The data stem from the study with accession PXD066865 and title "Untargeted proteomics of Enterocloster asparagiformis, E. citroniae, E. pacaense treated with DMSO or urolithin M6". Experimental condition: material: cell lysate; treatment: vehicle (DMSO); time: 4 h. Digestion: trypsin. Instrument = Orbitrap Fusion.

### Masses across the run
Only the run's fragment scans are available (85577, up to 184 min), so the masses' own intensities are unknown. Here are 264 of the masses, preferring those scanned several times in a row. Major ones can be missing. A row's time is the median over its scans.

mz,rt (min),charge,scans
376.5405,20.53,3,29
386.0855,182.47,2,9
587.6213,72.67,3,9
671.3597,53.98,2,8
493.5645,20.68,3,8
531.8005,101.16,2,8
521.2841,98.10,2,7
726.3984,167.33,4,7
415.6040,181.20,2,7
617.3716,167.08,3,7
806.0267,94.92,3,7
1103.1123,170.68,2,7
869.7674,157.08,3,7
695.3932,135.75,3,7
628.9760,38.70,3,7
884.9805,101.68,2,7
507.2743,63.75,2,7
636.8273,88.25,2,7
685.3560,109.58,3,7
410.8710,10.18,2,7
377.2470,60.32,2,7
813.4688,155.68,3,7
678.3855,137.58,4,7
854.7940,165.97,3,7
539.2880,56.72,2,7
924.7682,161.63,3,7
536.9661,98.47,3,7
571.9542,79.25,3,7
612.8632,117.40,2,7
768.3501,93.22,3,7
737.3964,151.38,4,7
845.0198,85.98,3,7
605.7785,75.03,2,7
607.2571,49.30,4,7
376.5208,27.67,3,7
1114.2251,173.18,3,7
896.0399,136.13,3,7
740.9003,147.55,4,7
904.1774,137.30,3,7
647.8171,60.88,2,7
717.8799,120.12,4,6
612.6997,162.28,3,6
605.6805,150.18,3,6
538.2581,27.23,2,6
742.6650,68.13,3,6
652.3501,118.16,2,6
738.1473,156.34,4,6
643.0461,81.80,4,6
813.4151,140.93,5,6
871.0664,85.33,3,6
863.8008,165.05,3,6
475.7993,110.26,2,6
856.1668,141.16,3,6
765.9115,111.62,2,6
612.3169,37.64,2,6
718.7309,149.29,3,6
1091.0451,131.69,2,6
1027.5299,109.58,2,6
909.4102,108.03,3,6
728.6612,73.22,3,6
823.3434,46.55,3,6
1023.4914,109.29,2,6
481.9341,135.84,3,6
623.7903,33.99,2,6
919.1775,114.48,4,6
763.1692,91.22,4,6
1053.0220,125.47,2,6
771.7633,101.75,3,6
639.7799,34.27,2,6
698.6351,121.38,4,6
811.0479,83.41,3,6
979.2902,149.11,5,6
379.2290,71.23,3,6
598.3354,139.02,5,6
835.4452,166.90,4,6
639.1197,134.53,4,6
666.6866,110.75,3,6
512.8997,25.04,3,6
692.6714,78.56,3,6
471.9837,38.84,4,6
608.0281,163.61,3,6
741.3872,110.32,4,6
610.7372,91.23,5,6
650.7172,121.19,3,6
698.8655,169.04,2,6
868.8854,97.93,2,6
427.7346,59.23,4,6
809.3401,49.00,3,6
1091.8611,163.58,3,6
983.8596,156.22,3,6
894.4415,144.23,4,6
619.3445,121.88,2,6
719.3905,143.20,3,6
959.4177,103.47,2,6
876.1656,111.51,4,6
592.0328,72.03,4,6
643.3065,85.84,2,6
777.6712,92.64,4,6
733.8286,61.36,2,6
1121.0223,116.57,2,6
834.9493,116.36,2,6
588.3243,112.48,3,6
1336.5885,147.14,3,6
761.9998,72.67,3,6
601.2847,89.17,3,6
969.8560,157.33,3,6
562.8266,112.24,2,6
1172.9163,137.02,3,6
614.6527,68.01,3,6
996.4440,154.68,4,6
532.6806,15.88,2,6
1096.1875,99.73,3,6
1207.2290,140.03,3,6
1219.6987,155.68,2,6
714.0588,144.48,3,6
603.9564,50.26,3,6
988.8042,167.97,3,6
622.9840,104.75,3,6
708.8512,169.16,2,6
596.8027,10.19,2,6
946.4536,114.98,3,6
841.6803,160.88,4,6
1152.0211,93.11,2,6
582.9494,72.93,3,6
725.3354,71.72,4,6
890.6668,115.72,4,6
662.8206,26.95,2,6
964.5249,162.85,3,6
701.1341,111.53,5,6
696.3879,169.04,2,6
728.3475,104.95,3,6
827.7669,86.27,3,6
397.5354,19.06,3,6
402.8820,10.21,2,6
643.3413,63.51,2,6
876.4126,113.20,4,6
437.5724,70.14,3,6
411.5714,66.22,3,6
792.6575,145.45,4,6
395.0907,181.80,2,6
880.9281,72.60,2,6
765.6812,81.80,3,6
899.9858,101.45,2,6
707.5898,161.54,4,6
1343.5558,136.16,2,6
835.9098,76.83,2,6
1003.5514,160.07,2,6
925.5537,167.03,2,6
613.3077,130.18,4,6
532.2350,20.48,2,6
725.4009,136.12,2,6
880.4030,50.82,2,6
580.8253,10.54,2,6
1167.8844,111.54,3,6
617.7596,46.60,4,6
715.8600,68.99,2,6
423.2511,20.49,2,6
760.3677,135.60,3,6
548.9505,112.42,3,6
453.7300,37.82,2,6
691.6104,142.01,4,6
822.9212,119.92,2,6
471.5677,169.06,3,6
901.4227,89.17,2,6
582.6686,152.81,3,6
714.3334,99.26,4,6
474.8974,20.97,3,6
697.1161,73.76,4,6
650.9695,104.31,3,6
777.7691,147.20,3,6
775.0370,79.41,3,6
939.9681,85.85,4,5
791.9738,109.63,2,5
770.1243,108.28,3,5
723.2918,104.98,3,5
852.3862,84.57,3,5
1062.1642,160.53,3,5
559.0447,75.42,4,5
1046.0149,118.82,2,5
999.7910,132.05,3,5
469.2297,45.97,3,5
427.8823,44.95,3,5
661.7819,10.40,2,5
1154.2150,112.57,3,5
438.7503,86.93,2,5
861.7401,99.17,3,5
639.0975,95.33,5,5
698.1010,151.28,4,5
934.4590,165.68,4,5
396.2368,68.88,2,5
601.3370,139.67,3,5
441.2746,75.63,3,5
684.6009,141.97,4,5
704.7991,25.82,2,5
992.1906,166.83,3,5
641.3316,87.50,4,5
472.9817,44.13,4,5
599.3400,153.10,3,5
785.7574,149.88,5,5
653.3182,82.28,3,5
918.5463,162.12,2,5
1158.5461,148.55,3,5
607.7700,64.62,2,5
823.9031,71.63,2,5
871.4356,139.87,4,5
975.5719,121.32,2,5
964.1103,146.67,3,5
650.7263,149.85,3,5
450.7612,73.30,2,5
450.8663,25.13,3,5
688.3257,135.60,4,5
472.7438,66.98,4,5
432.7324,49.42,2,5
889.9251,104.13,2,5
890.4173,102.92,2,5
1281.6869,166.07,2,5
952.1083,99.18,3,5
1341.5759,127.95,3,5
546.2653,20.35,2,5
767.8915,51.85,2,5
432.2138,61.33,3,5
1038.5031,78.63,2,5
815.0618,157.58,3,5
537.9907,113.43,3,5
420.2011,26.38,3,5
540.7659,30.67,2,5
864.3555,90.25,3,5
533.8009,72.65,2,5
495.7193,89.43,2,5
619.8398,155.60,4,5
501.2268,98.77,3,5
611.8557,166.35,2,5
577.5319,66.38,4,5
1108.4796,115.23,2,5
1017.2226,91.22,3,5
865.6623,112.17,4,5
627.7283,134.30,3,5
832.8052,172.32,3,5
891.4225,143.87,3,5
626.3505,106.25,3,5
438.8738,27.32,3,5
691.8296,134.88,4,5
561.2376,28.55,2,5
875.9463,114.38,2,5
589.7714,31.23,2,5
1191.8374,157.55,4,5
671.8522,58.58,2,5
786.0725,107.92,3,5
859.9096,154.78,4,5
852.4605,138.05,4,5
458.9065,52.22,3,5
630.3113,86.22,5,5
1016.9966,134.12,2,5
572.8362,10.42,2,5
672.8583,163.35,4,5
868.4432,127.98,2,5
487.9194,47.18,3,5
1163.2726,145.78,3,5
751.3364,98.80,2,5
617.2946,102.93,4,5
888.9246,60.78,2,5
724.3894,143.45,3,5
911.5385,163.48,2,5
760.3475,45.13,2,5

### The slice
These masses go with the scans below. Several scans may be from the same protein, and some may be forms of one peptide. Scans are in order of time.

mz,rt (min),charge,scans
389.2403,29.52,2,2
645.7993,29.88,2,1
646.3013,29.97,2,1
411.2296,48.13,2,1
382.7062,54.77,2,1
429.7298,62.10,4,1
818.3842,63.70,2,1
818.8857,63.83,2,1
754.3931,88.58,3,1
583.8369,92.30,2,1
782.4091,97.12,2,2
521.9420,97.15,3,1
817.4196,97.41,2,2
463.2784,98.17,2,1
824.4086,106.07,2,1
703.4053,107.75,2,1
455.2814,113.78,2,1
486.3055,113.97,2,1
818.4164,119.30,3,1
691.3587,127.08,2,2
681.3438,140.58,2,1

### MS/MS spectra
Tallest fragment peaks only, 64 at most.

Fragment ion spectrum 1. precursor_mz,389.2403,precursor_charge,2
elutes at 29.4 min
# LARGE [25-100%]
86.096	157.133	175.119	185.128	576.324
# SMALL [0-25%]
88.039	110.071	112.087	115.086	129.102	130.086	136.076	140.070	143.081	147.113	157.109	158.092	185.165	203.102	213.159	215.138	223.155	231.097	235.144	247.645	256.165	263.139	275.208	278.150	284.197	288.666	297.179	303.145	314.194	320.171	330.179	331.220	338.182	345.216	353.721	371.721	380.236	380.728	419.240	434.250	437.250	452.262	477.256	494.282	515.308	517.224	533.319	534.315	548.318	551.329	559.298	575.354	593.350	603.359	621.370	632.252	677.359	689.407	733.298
Possible identities: unassigned

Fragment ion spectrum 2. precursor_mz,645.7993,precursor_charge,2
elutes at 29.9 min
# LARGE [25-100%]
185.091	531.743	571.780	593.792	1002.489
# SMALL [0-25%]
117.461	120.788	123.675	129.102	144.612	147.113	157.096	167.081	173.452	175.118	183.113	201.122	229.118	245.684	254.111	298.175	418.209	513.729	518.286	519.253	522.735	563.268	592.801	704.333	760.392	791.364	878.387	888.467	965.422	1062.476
Possible identities: {"EVPSSSGQTAGDR": "almost certain, 99%"}
Protein: DnaD domain protein (ABID13_003905, A0AA41FF34, Enterocloster citroniae)
Peak annotations: 157.096 = int(PS-CO), 167.081 = int(PS-H2O), 175.118 = y1, 185.091 = int(PS), 201.122 = a2, 229.118 = b2, 298.175 = a3, 418.209 = y4, 519.253 = y5, 522.735 = y11-H2O++, 531.743 = y11++, 704.333 = y7, 791.364 = y8, 878.387 = y9, 965.422 = y10, 1062.476 = y11

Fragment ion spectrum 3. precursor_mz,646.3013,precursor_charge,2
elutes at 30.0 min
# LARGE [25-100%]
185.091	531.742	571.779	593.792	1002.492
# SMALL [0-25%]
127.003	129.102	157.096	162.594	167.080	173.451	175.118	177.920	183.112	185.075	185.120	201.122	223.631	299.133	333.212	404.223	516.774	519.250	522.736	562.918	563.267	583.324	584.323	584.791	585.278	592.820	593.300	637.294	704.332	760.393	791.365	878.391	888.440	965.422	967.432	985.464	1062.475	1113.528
Possible identities: {"EVPSSSGQTAGDR isolated at M+1": "almost certain, 99%"}
Protein: DnaD domain protein (ABID13_003905, A0AA41FF34, Enterocloster citroniae)
Peak annotations: 175.118 = y1, 201.122 = a2, 519.250 = y5, 522.736 = y11-H2O++, 531.742 = y11++, 704.332 = y7, 791.365 = y8, 878.391 = y9, 965.422 = y10, 1062.475 = y11

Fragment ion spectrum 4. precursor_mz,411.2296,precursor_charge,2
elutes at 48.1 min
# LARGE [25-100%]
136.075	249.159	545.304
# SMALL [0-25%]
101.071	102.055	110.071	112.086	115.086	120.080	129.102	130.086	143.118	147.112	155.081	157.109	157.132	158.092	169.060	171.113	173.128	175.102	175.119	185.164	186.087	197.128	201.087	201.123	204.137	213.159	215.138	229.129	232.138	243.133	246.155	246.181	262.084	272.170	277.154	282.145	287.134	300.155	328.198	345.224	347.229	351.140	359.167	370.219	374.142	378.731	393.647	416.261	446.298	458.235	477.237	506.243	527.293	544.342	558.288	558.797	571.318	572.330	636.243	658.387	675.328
Possible identities: {"YIEAVAR": "almost certain, 99%"}
Protein: DnaD domain protein (ABID13_003905, A0AA41FF34, Enterocloster citroniae)
Peak annotations: 102.055 = E immonium, 112.086 = R-NH3 immonium, 136.075 = Y immonium, 143.118 = int(AV-CO), 157.109 = y1-H2O, 158.092 = y1-NH3, 171.113 = int(AV), 175.119 = y1, 201.087 = int(EA), 215.138 = int(IE-CO), 229.129 = y2-NH3, 243.133 = int(IE), 246.155 = y2, 249.159 = a2, 277.154 = b2, 282.145 = int(EAV-H2O), 300.155 = int(EAV), 328.198 = y3-NH3, 345.224 = y3, 416.261 = y4, 477.237 = b4, 527.293 = y5-H2O, 545.304 = y5, 558.288 = b5-H2O, 658.387 = y6

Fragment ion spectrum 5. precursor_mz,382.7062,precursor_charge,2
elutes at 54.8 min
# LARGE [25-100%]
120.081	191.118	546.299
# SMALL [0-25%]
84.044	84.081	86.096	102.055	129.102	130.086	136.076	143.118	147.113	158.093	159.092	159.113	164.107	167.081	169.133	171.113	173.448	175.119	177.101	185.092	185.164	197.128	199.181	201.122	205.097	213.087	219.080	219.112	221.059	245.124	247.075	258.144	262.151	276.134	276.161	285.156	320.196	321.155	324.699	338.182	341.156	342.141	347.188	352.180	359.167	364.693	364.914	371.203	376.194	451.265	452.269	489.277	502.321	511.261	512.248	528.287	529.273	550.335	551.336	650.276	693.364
Possible identities: {"AFGINSR": "highly likely, 95%"}
Protein: DnaD domain protein (ABID13_003905, A0AA41FF34, Enterocloster citroniae)
Peak annotations: 86.096 = L/I immonium, 120.081 = F immonium, 143.118 = int(GI-CO), 158.093 = y1-NH3, 171.113 = int(GI), 175.119 = y1, 177.101 = int(FG-CO), 191.118 = a2, 205.097 = int(FG), 219.112 = b2, 245.124 = y2-NH3, 262.151 = y2, 276.134 = b3, 285.156 = int(GIN), 338.182 = y6-H2O++, 347.188 = y6++, 359.167 = y3-NH3, 371.203 = b4-H2O, 376.194 = y3, 489.277 = y4, 528.287 = y5-H2O, 529.273 = y5-NH3, 546.299 = y5, 693.364 = y6

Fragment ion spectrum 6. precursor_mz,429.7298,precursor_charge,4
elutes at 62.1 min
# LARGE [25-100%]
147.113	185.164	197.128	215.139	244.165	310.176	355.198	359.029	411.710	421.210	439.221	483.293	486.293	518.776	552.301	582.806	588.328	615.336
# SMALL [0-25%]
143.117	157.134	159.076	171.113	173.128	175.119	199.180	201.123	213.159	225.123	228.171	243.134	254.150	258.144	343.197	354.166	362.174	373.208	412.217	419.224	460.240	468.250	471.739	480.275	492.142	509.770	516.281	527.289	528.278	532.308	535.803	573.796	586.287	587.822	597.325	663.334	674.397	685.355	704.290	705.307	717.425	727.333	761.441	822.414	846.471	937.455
Possible identities: {"VKDQDVHLTQIEYK": "almost certain, 99%"}
Protein: Stage 0 sporulation protein A homolog (ABID13_002199, A0AA41FE56, Enterocloster citroniae)
Peak annotations: 147.113 = y1, 228.171 = b2, 310.176 = y2, 343.197 = b3, 411.710 = b7++, 421.210 = y3-H2O, 439.221 = y3, 468.250 = b8++, 509.770 = b9-H2O++, 516.281 = y8++, 518.776 = b9++, 552.301 = y4, 573.796 = b10-H2O++, 582.806 = b10++, 586.287 = b5, 663.334 = y5-NH3, 685.355 = b6, 822.414 = b7

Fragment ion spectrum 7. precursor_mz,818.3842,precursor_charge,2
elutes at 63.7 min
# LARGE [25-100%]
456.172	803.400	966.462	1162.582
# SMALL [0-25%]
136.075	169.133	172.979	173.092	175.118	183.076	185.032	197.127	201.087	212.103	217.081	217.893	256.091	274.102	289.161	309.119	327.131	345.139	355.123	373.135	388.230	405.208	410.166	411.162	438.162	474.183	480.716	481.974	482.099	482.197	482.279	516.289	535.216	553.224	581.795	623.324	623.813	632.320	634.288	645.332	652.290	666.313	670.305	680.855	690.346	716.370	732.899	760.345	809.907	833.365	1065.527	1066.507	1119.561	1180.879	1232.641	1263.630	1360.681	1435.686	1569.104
Possible identities: {"EAGDTPVYSAEQVNR": "almost certain, 99%"}
Protein: DnaD domain protein (ABID13_003905, A0AA41FF34, Enterocloster citroniae)
Peak annotations: 136.075 = Y immonium, 169.133 = int(PV-CO), 173.092 = a2, 175.118 = y1, 183.076 = b2-H2O, 197.127 = int(PV), 201.087 = b2, 217.081 = int(DT), 256.091 = int(GDT-H2O), 274.102 = int(GDT), 289.161 = y2, 345.139 = a4, 355.123 = b4-H2O, 373.135 = b4, 388.230 = y3, 456.172 = b5-H2O, 474.183 = b5, 516.289 = y4, 553.224 = b6-H2O, 581.795 = y10++, 632.320 = y11++, 645.332 = y5, 652.290 = b7-H2O, 670.305 = b7, 716.370 = y6, 803.400 = y7, 833.365 = b8, 966.462 = y8, 1065.527 = y9, 1162.582 = y10, 1263.630 = y11, 1435.686 = y13

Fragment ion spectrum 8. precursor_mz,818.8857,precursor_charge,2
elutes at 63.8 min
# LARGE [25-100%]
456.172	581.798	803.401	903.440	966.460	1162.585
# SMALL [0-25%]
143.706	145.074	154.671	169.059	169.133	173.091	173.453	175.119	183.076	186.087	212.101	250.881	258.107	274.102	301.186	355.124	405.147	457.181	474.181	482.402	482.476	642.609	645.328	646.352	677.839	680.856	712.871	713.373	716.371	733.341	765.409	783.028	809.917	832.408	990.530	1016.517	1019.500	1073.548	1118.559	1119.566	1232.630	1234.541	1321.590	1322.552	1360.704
Possible identities: {"EAGDTPVYSAEQVNR isolated at M+1": "almost certain, 99%"}
Protein: DnaD domain protein (ABID13_003905, A0AA41FF34, Enterocloster citroniae)
Peak annotations: 173.091 = a2, 175.119 = y1, 183.076 = b2-H2O, 258.107 = b3, 274.102 = int(GDT), 355.124 = b4-H2O, 456.172 = b5-H2O, 474.181 = b5, 581.798 = y10++, 645.328 = y5, 716.371 = y6, 803.401 = y7, 966.460 = y8, 1162.585 = y10

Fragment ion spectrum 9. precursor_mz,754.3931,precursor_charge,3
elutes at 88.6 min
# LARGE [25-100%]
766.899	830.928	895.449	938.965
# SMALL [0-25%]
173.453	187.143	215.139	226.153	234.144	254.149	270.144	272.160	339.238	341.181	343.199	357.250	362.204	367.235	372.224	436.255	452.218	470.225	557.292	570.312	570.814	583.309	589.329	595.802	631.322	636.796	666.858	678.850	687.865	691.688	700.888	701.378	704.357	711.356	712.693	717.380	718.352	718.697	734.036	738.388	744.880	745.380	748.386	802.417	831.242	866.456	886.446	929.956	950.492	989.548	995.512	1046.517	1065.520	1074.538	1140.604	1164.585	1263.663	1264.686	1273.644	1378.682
Possible identities: {"LGTLSEGAGTLAGNFRGTAGTGPR": "almost certain, 99%"}
Protein: Transporter gate domain protein (CLOSTASPAR_00577, C0CUC8, [Clostridium] asparagiforme)
Peak annotations: 187.143 = int(TL-CO), 215.139 = int(TL), 254.149 = b3-H2O, 272.160 = b3, 343.199 = int(AGTL), 367.235 = b4-H2O, 583.309 = b6-H2O, 595.802 = y12++, 631.322 = y13++, 687.865 = y14++, 738.388 = y15++, 748.386 = precursor-H2O+++, 766.899 = y16++, 802.417 = y17++, 830.928 = y18++, 886.446 = y19-H2O++, 895.449 = y19++, 929.956 = y20-H2O++, 938.965 = y20++, 1074.538 = y23++

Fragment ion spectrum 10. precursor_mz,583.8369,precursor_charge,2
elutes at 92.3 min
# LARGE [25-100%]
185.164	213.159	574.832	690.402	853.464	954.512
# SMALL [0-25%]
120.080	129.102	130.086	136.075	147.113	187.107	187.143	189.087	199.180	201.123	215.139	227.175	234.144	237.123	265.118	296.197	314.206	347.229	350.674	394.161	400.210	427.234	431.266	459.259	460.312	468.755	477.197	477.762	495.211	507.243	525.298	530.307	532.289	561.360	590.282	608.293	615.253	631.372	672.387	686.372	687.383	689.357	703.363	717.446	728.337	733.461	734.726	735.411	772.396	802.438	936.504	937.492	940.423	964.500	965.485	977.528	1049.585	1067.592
Possible identities: {"VLTYETIISK": "almost certain, 99%"}
Protein: Stage 0 sporulation protein A homolog (ABID13_002199, A0AA41FE56, Enterocloster citroniae)
Peak annotations: 129.102 = y1-H2O, 130.086 = y1-NH3, 136.075 = Y immonium, 147.113 = y1, 185.164 = a2, 187.143 = int(LT-CO), 199.180 = int(II-CO), 201.123 = int(IS), 213.159 = b2, 215.139 = int(LT), 227.175 = int(II), 234.144 = y2, 237.123 = int(TY-CO), 265.118 = int(TY), 296.197 = b3-H2O, 314.206 = b3, 347.229 = y3, 394.161 = int(TYE), 427.234 = y7++, 459.259 = b4-H2O, 460.312 = y4, 468.755 = y8-H2O++, 477.762 = y8++, 495.211 = int(TYET), 507.243 = int(LTYE), 525.298 = y9-H2O++, 561.360 = y5, 574.832 = precursor-H2O++, 672.387 = y6-H2O, 690.402 = y6, 802.438 = b7-H2O, 853.464 = y7, 936.504 = y8-H2O, 937.492 = y8-NH3, 954.512 = y8, 1049.585 = y9-H2O, 1067.592 = y9

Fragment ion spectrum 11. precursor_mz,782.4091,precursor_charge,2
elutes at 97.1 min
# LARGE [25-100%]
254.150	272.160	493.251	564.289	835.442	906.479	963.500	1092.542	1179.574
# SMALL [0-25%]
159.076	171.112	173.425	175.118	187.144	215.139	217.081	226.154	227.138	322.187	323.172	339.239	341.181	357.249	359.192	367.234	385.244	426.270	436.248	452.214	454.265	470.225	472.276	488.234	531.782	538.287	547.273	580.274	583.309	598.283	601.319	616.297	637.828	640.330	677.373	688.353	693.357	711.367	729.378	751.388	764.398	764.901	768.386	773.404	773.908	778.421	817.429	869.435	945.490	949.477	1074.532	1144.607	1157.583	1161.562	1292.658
Possible identities: {"LGTLSEGAGTLAGNFR": "almost certain, 99%"}
Protein: Transporter gate domain protein (CLOSTASPAR_00577, C0CUC8, [Clostridium] asparagiforme)
Peak annotations: 159.076 = int(GT), 171.112 = b2, 175.118 = y1, 187.144 = int(TL-CO), 215.139 = int(TL), 217.081 = int(SE), 254.150 = b3-H2O, 272.160 = b3, 322.187 = y2, 357.249 = a4, 359.192 = int(GTLS), 367.234 = b4-H2O, 385.244 = b4, 454.265 = b5-H2O, 472.276 = b5, 493.251 = y4, 564.289 = y5, 583.309 = b6-H2O, 601.319 = b6, 637.828 = y13-H2O++, 640.330 = b7-H2O, 677.373 = y6, 688.353 = y14-H2O++, 711.367 = b8-H2O, 729.378 = b8, 768.386 = b9-H2O, 773.404 = precursor-H2O++, 773.908 = precursor-H2O++ 13C, 778.421 = y7, 817.429 = y8-H2O, 835.442 = y8, 869.435 = b10-H2O, 906.479 = y9, 945.490 = y10-H2O, 963.500 = y10, 1074.532 = y11-H2O, 1092.542 = y11, 1161.562 = y12-H2O, 1179.574 = y12, 1292.658 = y13

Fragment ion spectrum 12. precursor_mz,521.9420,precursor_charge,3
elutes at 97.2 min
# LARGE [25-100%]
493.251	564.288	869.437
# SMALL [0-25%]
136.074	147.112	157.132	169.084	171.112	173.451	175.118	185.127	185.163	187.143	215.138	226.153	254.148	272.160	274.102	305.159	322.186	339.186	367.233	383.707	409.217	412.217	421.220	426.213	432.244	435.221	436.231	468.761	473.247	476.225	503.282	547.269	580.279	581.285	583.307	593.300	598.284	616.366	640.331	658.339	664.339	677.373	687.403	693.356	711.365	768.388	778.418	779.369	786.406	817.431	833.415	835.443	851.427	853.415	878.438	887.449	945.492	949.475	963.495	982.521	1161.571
Same neutral mass as scan 11, at another charge and at about the same time. Shared peaks include that scan's y1, y2, y4, y5, y6, y7, y8 and y10.
Possible identities: {"LGTLSEGAGTLAGNFR": "almost certain, 99%"}
Protein: Transporter gate domain protein (CLOSTASPAR_00577, C0CUC8, [Clostridium] asparagiforme)
Peak annotations: 157.132 = int(LA-CO), 171.112 = b2, 175.118 = y1, 185.127 = int(LA), 187.143 = int(TL-CO), 215.138 = int(TL), 254.148 = b3-H2O, 272.160 = b3, 274.102 = int(SEG), 305.159 = y2-NH3, 322.186 = y2, 339.186 = y6++, 367.233 = b4-H2O, 409.217 = y8-H2O++, 436.231 = y3, 473.247 = y10-H2O++, 476.225 = y4-NH3, 493.251 = y4, 547.269 = y5-NH3, 564.288 = y5, 581.285 = y12-H2O++, 583.307 = b6-H2O, 640.331 = b7-H2O, 658.339 = b7, 677.373 = y6, 711.365 = b8-H2O, 768.388 = b9-H2O, 778.418 = y7, 786.406 = b9, 817.431 = y8-H2O, 835.443 = y8, 869.437 = b10-H2O, 887.449 = b10, 945.492 = y10-H2O, 963.495 = y10, 982.521 = b11-H2O, 1161.571 = y12-H2O

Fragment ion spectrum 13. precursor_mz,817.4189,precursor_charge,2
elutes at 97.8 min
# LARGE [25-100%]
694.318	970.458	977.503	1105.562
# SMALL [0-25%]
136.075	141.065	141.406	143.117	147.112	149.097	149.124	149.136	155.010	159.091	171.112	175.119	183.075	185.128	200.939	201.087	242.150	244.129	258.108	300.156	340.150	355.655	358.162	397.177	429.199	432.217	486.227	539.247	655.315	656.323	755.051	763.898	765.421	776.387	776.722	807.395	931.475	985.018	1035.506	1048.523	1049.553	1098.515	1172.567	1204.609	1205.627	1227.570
Possible identities: {"GLEEVGAPDGTTFIAR isolated at M+1": "almost certain, 99%"}
Protein: DNA mismatch repair domain protein (mutL, C0D9Z0, [Clostridium] asparagiforme)
Peak annotations: 143.117 = a2, 171.112 = b2, 175.119 = y1, 185.128 = int(IA), 300.156 = b3, 340.150 = int(EEV-H2O), 358.162 = int(EEV), 429.199 = b4, 432.217 = y8-NH3++, 656.323 = b7, 765.421 = y7, 977.503 = y9, 1048.523 = y10, 1105.562 = y11, 1204.609 = y12

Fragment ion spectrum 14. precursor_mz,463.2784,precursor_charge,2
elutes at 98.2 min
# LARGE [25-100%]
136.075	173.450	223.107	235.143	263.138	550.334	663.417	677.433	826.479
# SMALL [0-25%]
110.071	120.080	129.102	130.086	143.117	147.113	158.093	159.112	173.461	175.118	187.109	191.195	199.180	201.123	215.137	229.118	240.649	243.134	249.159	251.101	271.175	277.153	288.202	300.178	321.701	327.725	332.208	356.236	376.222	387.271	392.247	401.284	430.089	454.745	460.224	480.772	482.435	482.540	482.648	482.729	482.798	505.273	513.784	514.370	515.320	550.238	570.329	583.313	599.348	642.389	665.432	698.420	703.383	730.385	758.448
Possible identities: {"VYLYVLR": "almost certain, 99%"}
Protein: DnaD domain protein (ABID13_003905, A0AA41FF34, Enterocloster citroniae)
Peak annotations: 136.075 = Y immonium, 158.093 = y1-NH3, 175.118 = y1, 235.143 = a2, 249.159 = int(YL-CO), 263.138 = b2, 271.175 = y2-NH3, 277.153 = int(YL), 288.202 = y2, 376.222 = b3, 387.271 = y3, 550.334 = y4, 663.417 = y5, 826.479 = y6

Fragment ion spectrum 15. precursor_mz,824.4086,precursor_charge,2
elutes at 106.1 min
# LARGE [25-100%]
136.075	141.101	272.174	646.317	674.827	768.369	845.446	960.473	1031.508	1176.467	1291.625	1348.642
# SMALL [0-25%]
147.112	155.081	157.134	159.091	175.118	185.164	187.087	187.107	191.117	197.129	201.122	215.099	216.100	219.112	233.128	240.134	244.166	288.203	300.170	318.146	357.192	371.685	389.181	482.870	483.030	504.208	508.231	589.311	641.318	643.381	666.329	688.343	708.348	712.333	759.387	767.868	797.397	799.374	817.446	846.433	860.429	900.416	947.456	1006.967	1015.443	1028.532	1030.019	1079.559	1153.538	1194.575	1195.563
Possible identities: {"IWGPYADSDNQILR": "almost certain, 99%"}
Protein: Stage 0 sporulation protein A homolog (ABID13_002199, A0AA41FE56, Enterocloster citroniae)
Peak annotations: 136.075 = Y immonium, 155.081 = int(GP), 159.091 = W immonium, 175.118 = y1, 272.174 = a2, 288.203 = y2, 300.170 = b2, 318.146 = int(GPY), 357.192 = b3, 389.181 = int(GPYA), 643.381 = y5, 646.317 = y11++, 674.827 = y12++, 688.343 = b6, 767.868 = y13++, 768.369 = y13++ 13C, 845.446 = y7, 960.473 = y8, 1031.508 = y9, 1194.575 = y10, 1291.625 = y11, 1348.642 = y12

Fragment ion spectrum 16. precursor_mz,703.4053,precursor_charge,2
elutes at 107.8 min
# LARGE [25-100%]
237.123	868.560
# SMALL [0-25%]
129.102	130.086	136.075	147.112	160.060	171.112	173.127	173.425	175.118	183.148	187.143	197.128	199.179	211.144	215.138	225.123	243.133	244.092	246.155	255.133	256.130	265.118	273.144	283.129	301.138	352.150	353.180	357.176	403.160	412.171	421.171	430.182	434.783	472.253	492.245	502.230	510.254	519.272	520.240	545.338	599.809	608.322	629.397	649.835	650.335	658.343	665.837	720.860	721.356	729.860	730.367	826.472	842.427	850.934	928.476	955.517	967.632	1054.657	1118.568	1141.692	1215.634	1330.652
Possible identities: {"TYSSVPIIVISAR": "almost certain, 99%"}
Protein: Stage 0 sporulation protein A homolog (ABID13_002199, A0AA41FE56, Enterocloster citroniae)
Peak annotations: 136.075 = Y immonium, 175.118 = y1, 183.148 = int(PI-CO), 197.128 = int(VP), 211.144 = int(PI), 237.123 = a2, 246.155 = y2, 265.118 = b2, 352.150 = b3, 421.171 = b4-H2O, 434.783 = y8++, 520.240 = b5-H2O, 545.338 = y5, 868.560 = y8, 967.632 = y9, 1054.657 = y10, 1141.692 = y11

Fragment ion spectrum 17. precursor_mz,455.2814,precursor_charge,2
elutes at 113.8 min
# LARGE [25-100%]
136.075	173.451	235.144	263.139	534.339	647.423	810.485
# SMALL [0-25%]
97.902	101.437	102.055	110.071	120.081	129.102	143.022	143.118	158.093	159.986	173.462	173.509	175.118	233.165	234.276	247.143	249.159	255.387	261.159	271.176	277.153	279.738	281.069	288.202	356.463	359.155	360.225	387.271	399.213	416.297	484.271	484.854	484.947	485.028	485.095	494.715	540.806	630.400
Possible identities: {"VYLFVLR": "almost certain, 99%"}
Protein: a variant or close relative of DnaD domain protein (ABID13_003905, A0AA41FF34, Enterocloster citroniae)
Peak annotations: 120.081 = F immonium, 136.075 = Y immonium, 158.093 = y1-NH3, 175.118 = y1, 233.165 = int(LF-CO), 235.144 = a2, 247.143 = int(FV), 249.159 = int(YL-CO), 261.159 = int(LF), 263.139 = b2, 271.176 = y2-NH3, 277.153 = int(YL), 288.202 = y2, 360.225 = int(LFV), 387.271 = y3, 534.339 = y4, 630.400 = y5-NH3, 647.423 = y5, 810.485 = y6

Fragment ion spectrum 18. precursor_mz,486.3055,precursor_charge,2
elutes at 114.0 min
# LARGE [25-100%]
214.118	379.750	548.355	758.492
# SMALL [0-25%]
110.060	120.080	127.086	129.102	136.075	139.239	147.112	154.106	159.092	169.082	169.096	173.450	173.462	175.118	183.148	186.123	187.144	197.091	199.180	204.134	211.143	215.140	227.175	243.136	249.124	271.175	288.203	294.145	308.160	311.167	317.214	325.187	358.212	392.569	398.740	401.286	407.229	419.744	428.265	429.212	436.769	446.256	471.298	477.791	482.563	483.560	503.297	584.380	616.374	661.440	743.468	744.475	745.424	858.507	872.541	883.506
Possible identities: {"VNPLFILR": "almost certain, 99%"}
Protein: Methyl-viologen-reducing hydrogenase, delta subunit (CLOSTASPAR_01225, C0CW71, [Clostridium] asparagiforme)
Peak annotations: 120.080 = F immonium, 175.118 = y1, 183.148 = int(PL-CO), 186.123 = a2, 197.091 = b2-NH3, 199.180 = int(IL-CO), 211.143 = int(PL), 214.118 = b2, 227.175 = int(IL), 271.175 = y2-NH3, 288.203 = y2, 294.145 = b3-NH3, 325.187 = int(NPL), 358.212 = int(PLF), 379.750 = y6++, 401.286 = y3, 407.229 = b4-NH3, 436.769 = y7++, 471.298 = int(PLFI), 477.791 = precursor-NH3++, 548.355 = y4, 584.380 = int(PLFIL), 661.440 = y5, 758.492 = y6, 872.541 = y7

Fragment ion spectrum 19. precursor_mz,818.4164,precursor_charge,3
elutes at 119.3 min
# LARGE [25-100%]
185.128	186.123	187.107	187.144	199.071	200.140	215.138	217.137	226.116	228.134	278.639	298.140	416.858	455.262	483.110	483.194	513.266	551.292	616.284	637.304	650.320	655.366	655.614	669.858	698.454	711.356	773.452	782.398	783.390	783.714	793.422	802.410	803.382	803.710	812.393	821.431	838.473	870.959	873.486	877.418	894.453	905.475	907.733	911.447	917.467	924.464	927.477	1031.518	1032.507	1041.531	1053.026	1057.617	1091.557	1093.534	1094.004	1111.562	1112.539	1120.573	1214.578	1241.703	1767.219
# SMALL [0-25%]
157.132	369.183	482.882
Possible identities: {"KLEENPAEPQYIFTEIGVGYR": "highly likely, 90%"}
Protein: Stage 0 sporulation protein A homolog (ABID13_002199, A0AA41FE56, Enterocloster citroniae)
Peak annotations: 551.292 = y5, 650.320 = b11++, 711.356 = b6, 782.398 = b7, 793.422 = y7, 894.453 = y8, 911.447 = b8, 1041.531 = y9

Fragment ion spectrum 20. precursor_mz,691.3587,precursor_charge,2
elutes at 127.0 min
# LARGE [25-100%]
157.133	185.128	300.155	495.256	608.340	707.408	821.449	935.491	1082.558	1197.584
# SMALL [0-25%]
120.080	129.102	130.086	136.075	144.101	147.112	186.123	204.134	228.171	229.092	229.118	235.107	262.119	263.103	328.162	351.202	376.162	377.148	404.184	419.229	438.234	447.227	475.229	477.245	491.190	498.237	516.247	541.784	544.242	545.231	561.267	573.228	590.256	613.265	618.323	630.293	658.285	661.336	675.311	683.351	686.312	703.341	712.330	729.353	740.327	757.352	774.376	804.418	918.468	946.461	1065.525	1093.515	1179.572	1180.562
Possible identities: {"ALDFNNVLGSFGK": "almost certain, 99%"}
Protein: Transporter gate domain protein (CLOSTASPAR_00577, C0CUC8, [Clostridium] asparagiforme)
Peak annotations: 120.080 = F immonium, 129.102 = y1-H2O, 130.086 = y1-NH3, 147.112 = y1, 157.133 = a2, 185.128 = b2, 186.123 = y2-H2O, 204.134 = y2, 229.092 = int(NN), 229.118 = int(LD), 235.107 = int(SF), 262.119 = int(FN), 263.103 = int(DF), 300.155 = b3, 328.162 = int(NNV), 351.202 = y3, 376.162 = int(FNN), 419.229 = a4, 438.234 = y4, 447.227 = b4, 475.229 = int(FNNV), 477.245 = y5-H2O, 491.190 = int(DFNN), 495.256 = y5, 541.784 = y10++, 544.242 = b5-NH3, 561.267 = b5, 608.340 = y6, 658.285 = b6-NH3, 675.311 = b6, 707.408 = y7, 757.352 = b7-NH3, 774.376 = b7, 804.418 = y8-NH3, 821.449 = y8, 918.468 = y9-NH3, 935.491 = y9, 1065.525 = y10-NH3, 1082.558 = y10, 1179.572 = y11-H2O, 1180.562 = y11-NH3, 1197.584 = y11

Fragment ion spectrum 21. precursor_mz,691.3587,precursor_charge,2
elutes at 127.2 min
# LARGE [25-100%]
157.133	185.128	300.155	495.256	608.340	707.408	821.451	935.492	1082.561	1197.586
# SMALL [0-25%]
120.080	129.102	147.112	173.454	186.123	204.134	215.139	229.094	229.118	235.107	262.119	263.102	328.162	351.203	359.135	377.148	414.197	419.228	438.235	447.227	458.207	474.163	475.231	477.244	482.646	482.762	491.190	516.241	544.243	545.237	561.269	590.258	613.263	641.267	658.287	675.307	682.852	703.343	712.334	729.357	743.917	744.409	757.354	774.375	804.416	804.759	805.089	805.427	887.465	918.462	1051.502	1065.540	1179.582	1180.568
Same precursor as scan 20 and at about the same time. The peaks in common include that scan's y4, y5, y6, y7, y8, y9, y10 and y11.
Possible identities: {"ALDFNNVLGSFGK": "almost certain, 99%"}
Protein: Transporter gate domain protein (CLOSTASPAR_00577, C0CUC8, [Clostridium] asparagiforme)
Peak annotations: 120.080 = F immonium, 129.102 = y1-H2O, 147.112 = y1, 157.133 = a2, 185.128 = b2, 186.123 = y2-H2O, 204.134 = y2, 229.094 = int(NN), 229.118 = int(LD), 235.107 = int(SF), 262.119 = int(FN), 263.102 = int(DF), 300.155 = b3, 328.162 = int(NNV), 351.203 = y3, 377.148 = int(DFN), 419.228 = a4, 438.235 = y4, 447.227 = b4, 475.231 = int(FNNV), 477.244 = y5-H2O, 491.190 = int(DFNN), 495.256 = y5, 544.243 = b5-NH3, 561.269 = b5, 608.340 = y6, 658.287 = b6-NH3, 675.307 = b6, 682.852 = precursor-NH3++, 707.408 = y7, 757.354 = b7-NH3, 774.375 = b7, 804.416 = y8-NH3, 821.451 = y8, 887.465 = b8, 918.462 = y9-NH3, 935.492 = y9, 1065.540 = y10-NH3, 1082.561 = y10, 1179.582 = y11-H2O, 1180.568 = y11-NH3, 1197.586 = y11

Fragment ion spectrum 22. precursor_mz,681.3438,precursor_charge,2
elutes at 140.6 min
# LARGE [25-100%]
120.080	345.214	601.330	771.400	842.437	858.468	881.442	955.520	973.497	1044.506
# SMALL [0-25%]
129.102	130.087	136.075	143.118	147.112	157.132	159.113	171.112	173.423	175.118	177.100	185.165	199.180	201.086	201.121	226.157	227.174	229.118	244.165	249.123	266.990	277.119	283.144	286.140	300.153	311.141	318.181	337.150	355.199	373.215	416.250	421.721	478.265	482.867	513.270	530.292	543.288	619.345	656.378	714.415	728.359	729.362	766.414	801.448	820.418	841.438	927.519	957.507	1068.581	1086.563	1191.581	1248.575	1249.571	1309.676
Possible identities: {"LGFYDFFVEPK": "almost certain, 99%"}
Protein: Aldo/keto reductase (WMQ36_27820, A0ABV1DFH3, Enterocloster hominis)
Peak annotations: 120.080 = F immonium, 129.102 = y1-H2O, 130.087 = y1-NH3, 136.075 = Y immonium, 143.118 = a2, 147.112 = y1, 171.112 = b2, 226.157 = y2-H2O, 244.165 = y2, 318.181 = b3, 355.199 = y3-H2O, 373.215 = y3, 601.330 = y5-H2O, 619.345 = y5, 766.414 = y6, 881.442 = y7, 1044.506 = y8, 1191.581 = y9, 1248.575 = y10, 1249.571 = y10 13C

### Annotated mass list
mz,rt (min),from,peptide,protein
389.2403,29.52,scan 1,unlabelled,-
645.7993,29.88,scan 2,EVPSSSGQTAGDR,DnaD domain protein (A0AA41FF34)
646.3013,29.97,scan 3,EVPSSSGQTAGDR isolated at M+1,DnaD domain protein (A0AA41FF34)
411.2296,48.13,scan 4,YIEAVAR,DnaD domain protein (A0AA41FF34)
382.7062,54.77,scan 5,AFGINSR,DnaD domain protein (A0AA41FF34)
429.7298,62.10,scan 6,VKDQDVHLTQIEYK,Stage 0 sporulation protein A homolog (A0AA41FE56)
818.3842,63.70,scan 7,EAGDTPVYSAEQVNR,DnaD domain protein (A0AA41FF34)
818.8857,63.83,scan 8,EAGDTPVYSAEQVNR isolated at M+1,DnaD domain protein (A0AA41FF34)
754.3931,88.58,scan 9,LGTLSEGAGTLAGNFRGTAGTGPR,Transporter gate domain protein (C0CUC8)
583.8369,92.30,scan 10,VLTYETIISK,Stage 0 sporulation protein A homolog (A0AA41FE56)
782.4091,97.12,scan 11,LGTLSEGAGTLAGNFR,Transporter gate domain protein (C0CUC8)
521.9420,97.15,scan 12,LGTLSEGAGTLAGNFR,Transporter gate domain protein (C0CUC8)
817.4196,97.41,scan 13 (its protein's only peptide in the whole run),GLEEVGAPDGTTFIAR isolated at M+1,mutL (rests on one peptide)
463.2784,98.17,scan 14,VYLYVLR,DnaD domain protein (A0AA41FF34)
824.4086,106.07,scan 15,IWGPYADSDNQILR,Stage 0 sporulation protein A homolog (A0AA41FE56)
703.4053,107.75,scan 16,TYSSVPIIVISAR,Stage 0 sporulation protein A homolog (A0AA41FE56)
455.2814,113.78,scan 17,VYLFVLR,a variant or close relative of DnaD domain protein (A0AA41FF34)
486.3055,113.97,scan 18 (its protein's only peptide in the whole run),VNPLFILR,"Methyl-viologen-reducing hydrogenase, delta subunit (C0CW71) (rests on one peptide)"
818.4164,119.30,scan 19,KLEENPAEPQYIFTEIGVGYR,Stage 0 sporulation protein A homolog (A0AA41FE56)
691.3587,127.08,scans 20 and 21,ALDFNNVLGSFGK,Transporter gate domain protein (C0CUC8)
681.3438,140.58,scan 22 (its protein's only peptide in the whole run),LGFYDFFVEPK,Aldo/keto reductase (A0ABV1DFH3) (rests on one peptide)

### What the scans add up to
- Scans 2, 3, 4, 5, 7, 8, 14 and 17: 6 peptides of DnaD domain protein (ABID13_003905, A0AA41FF34, Enterocloster citroniae) or of its close relatives.
- Scans 6, 10, 15, 16 and 19: 5 peptides of Stage 0 sporulation protein A homolog (ABID13_002199, A0AA41FE56, Enterocloster citroniae). These scans cover residues 72-84, 148-161, 173-196 and 205-225 of its 229 residues.
- Scans 9, 11, 12, 20 and 21: 3 peptides of Transporter gate domain protein (CLOSTASPAR_00577, C0CUC8, [Clostridium] asparagiforme). These scans cover residues 41-77 of its 222 residues.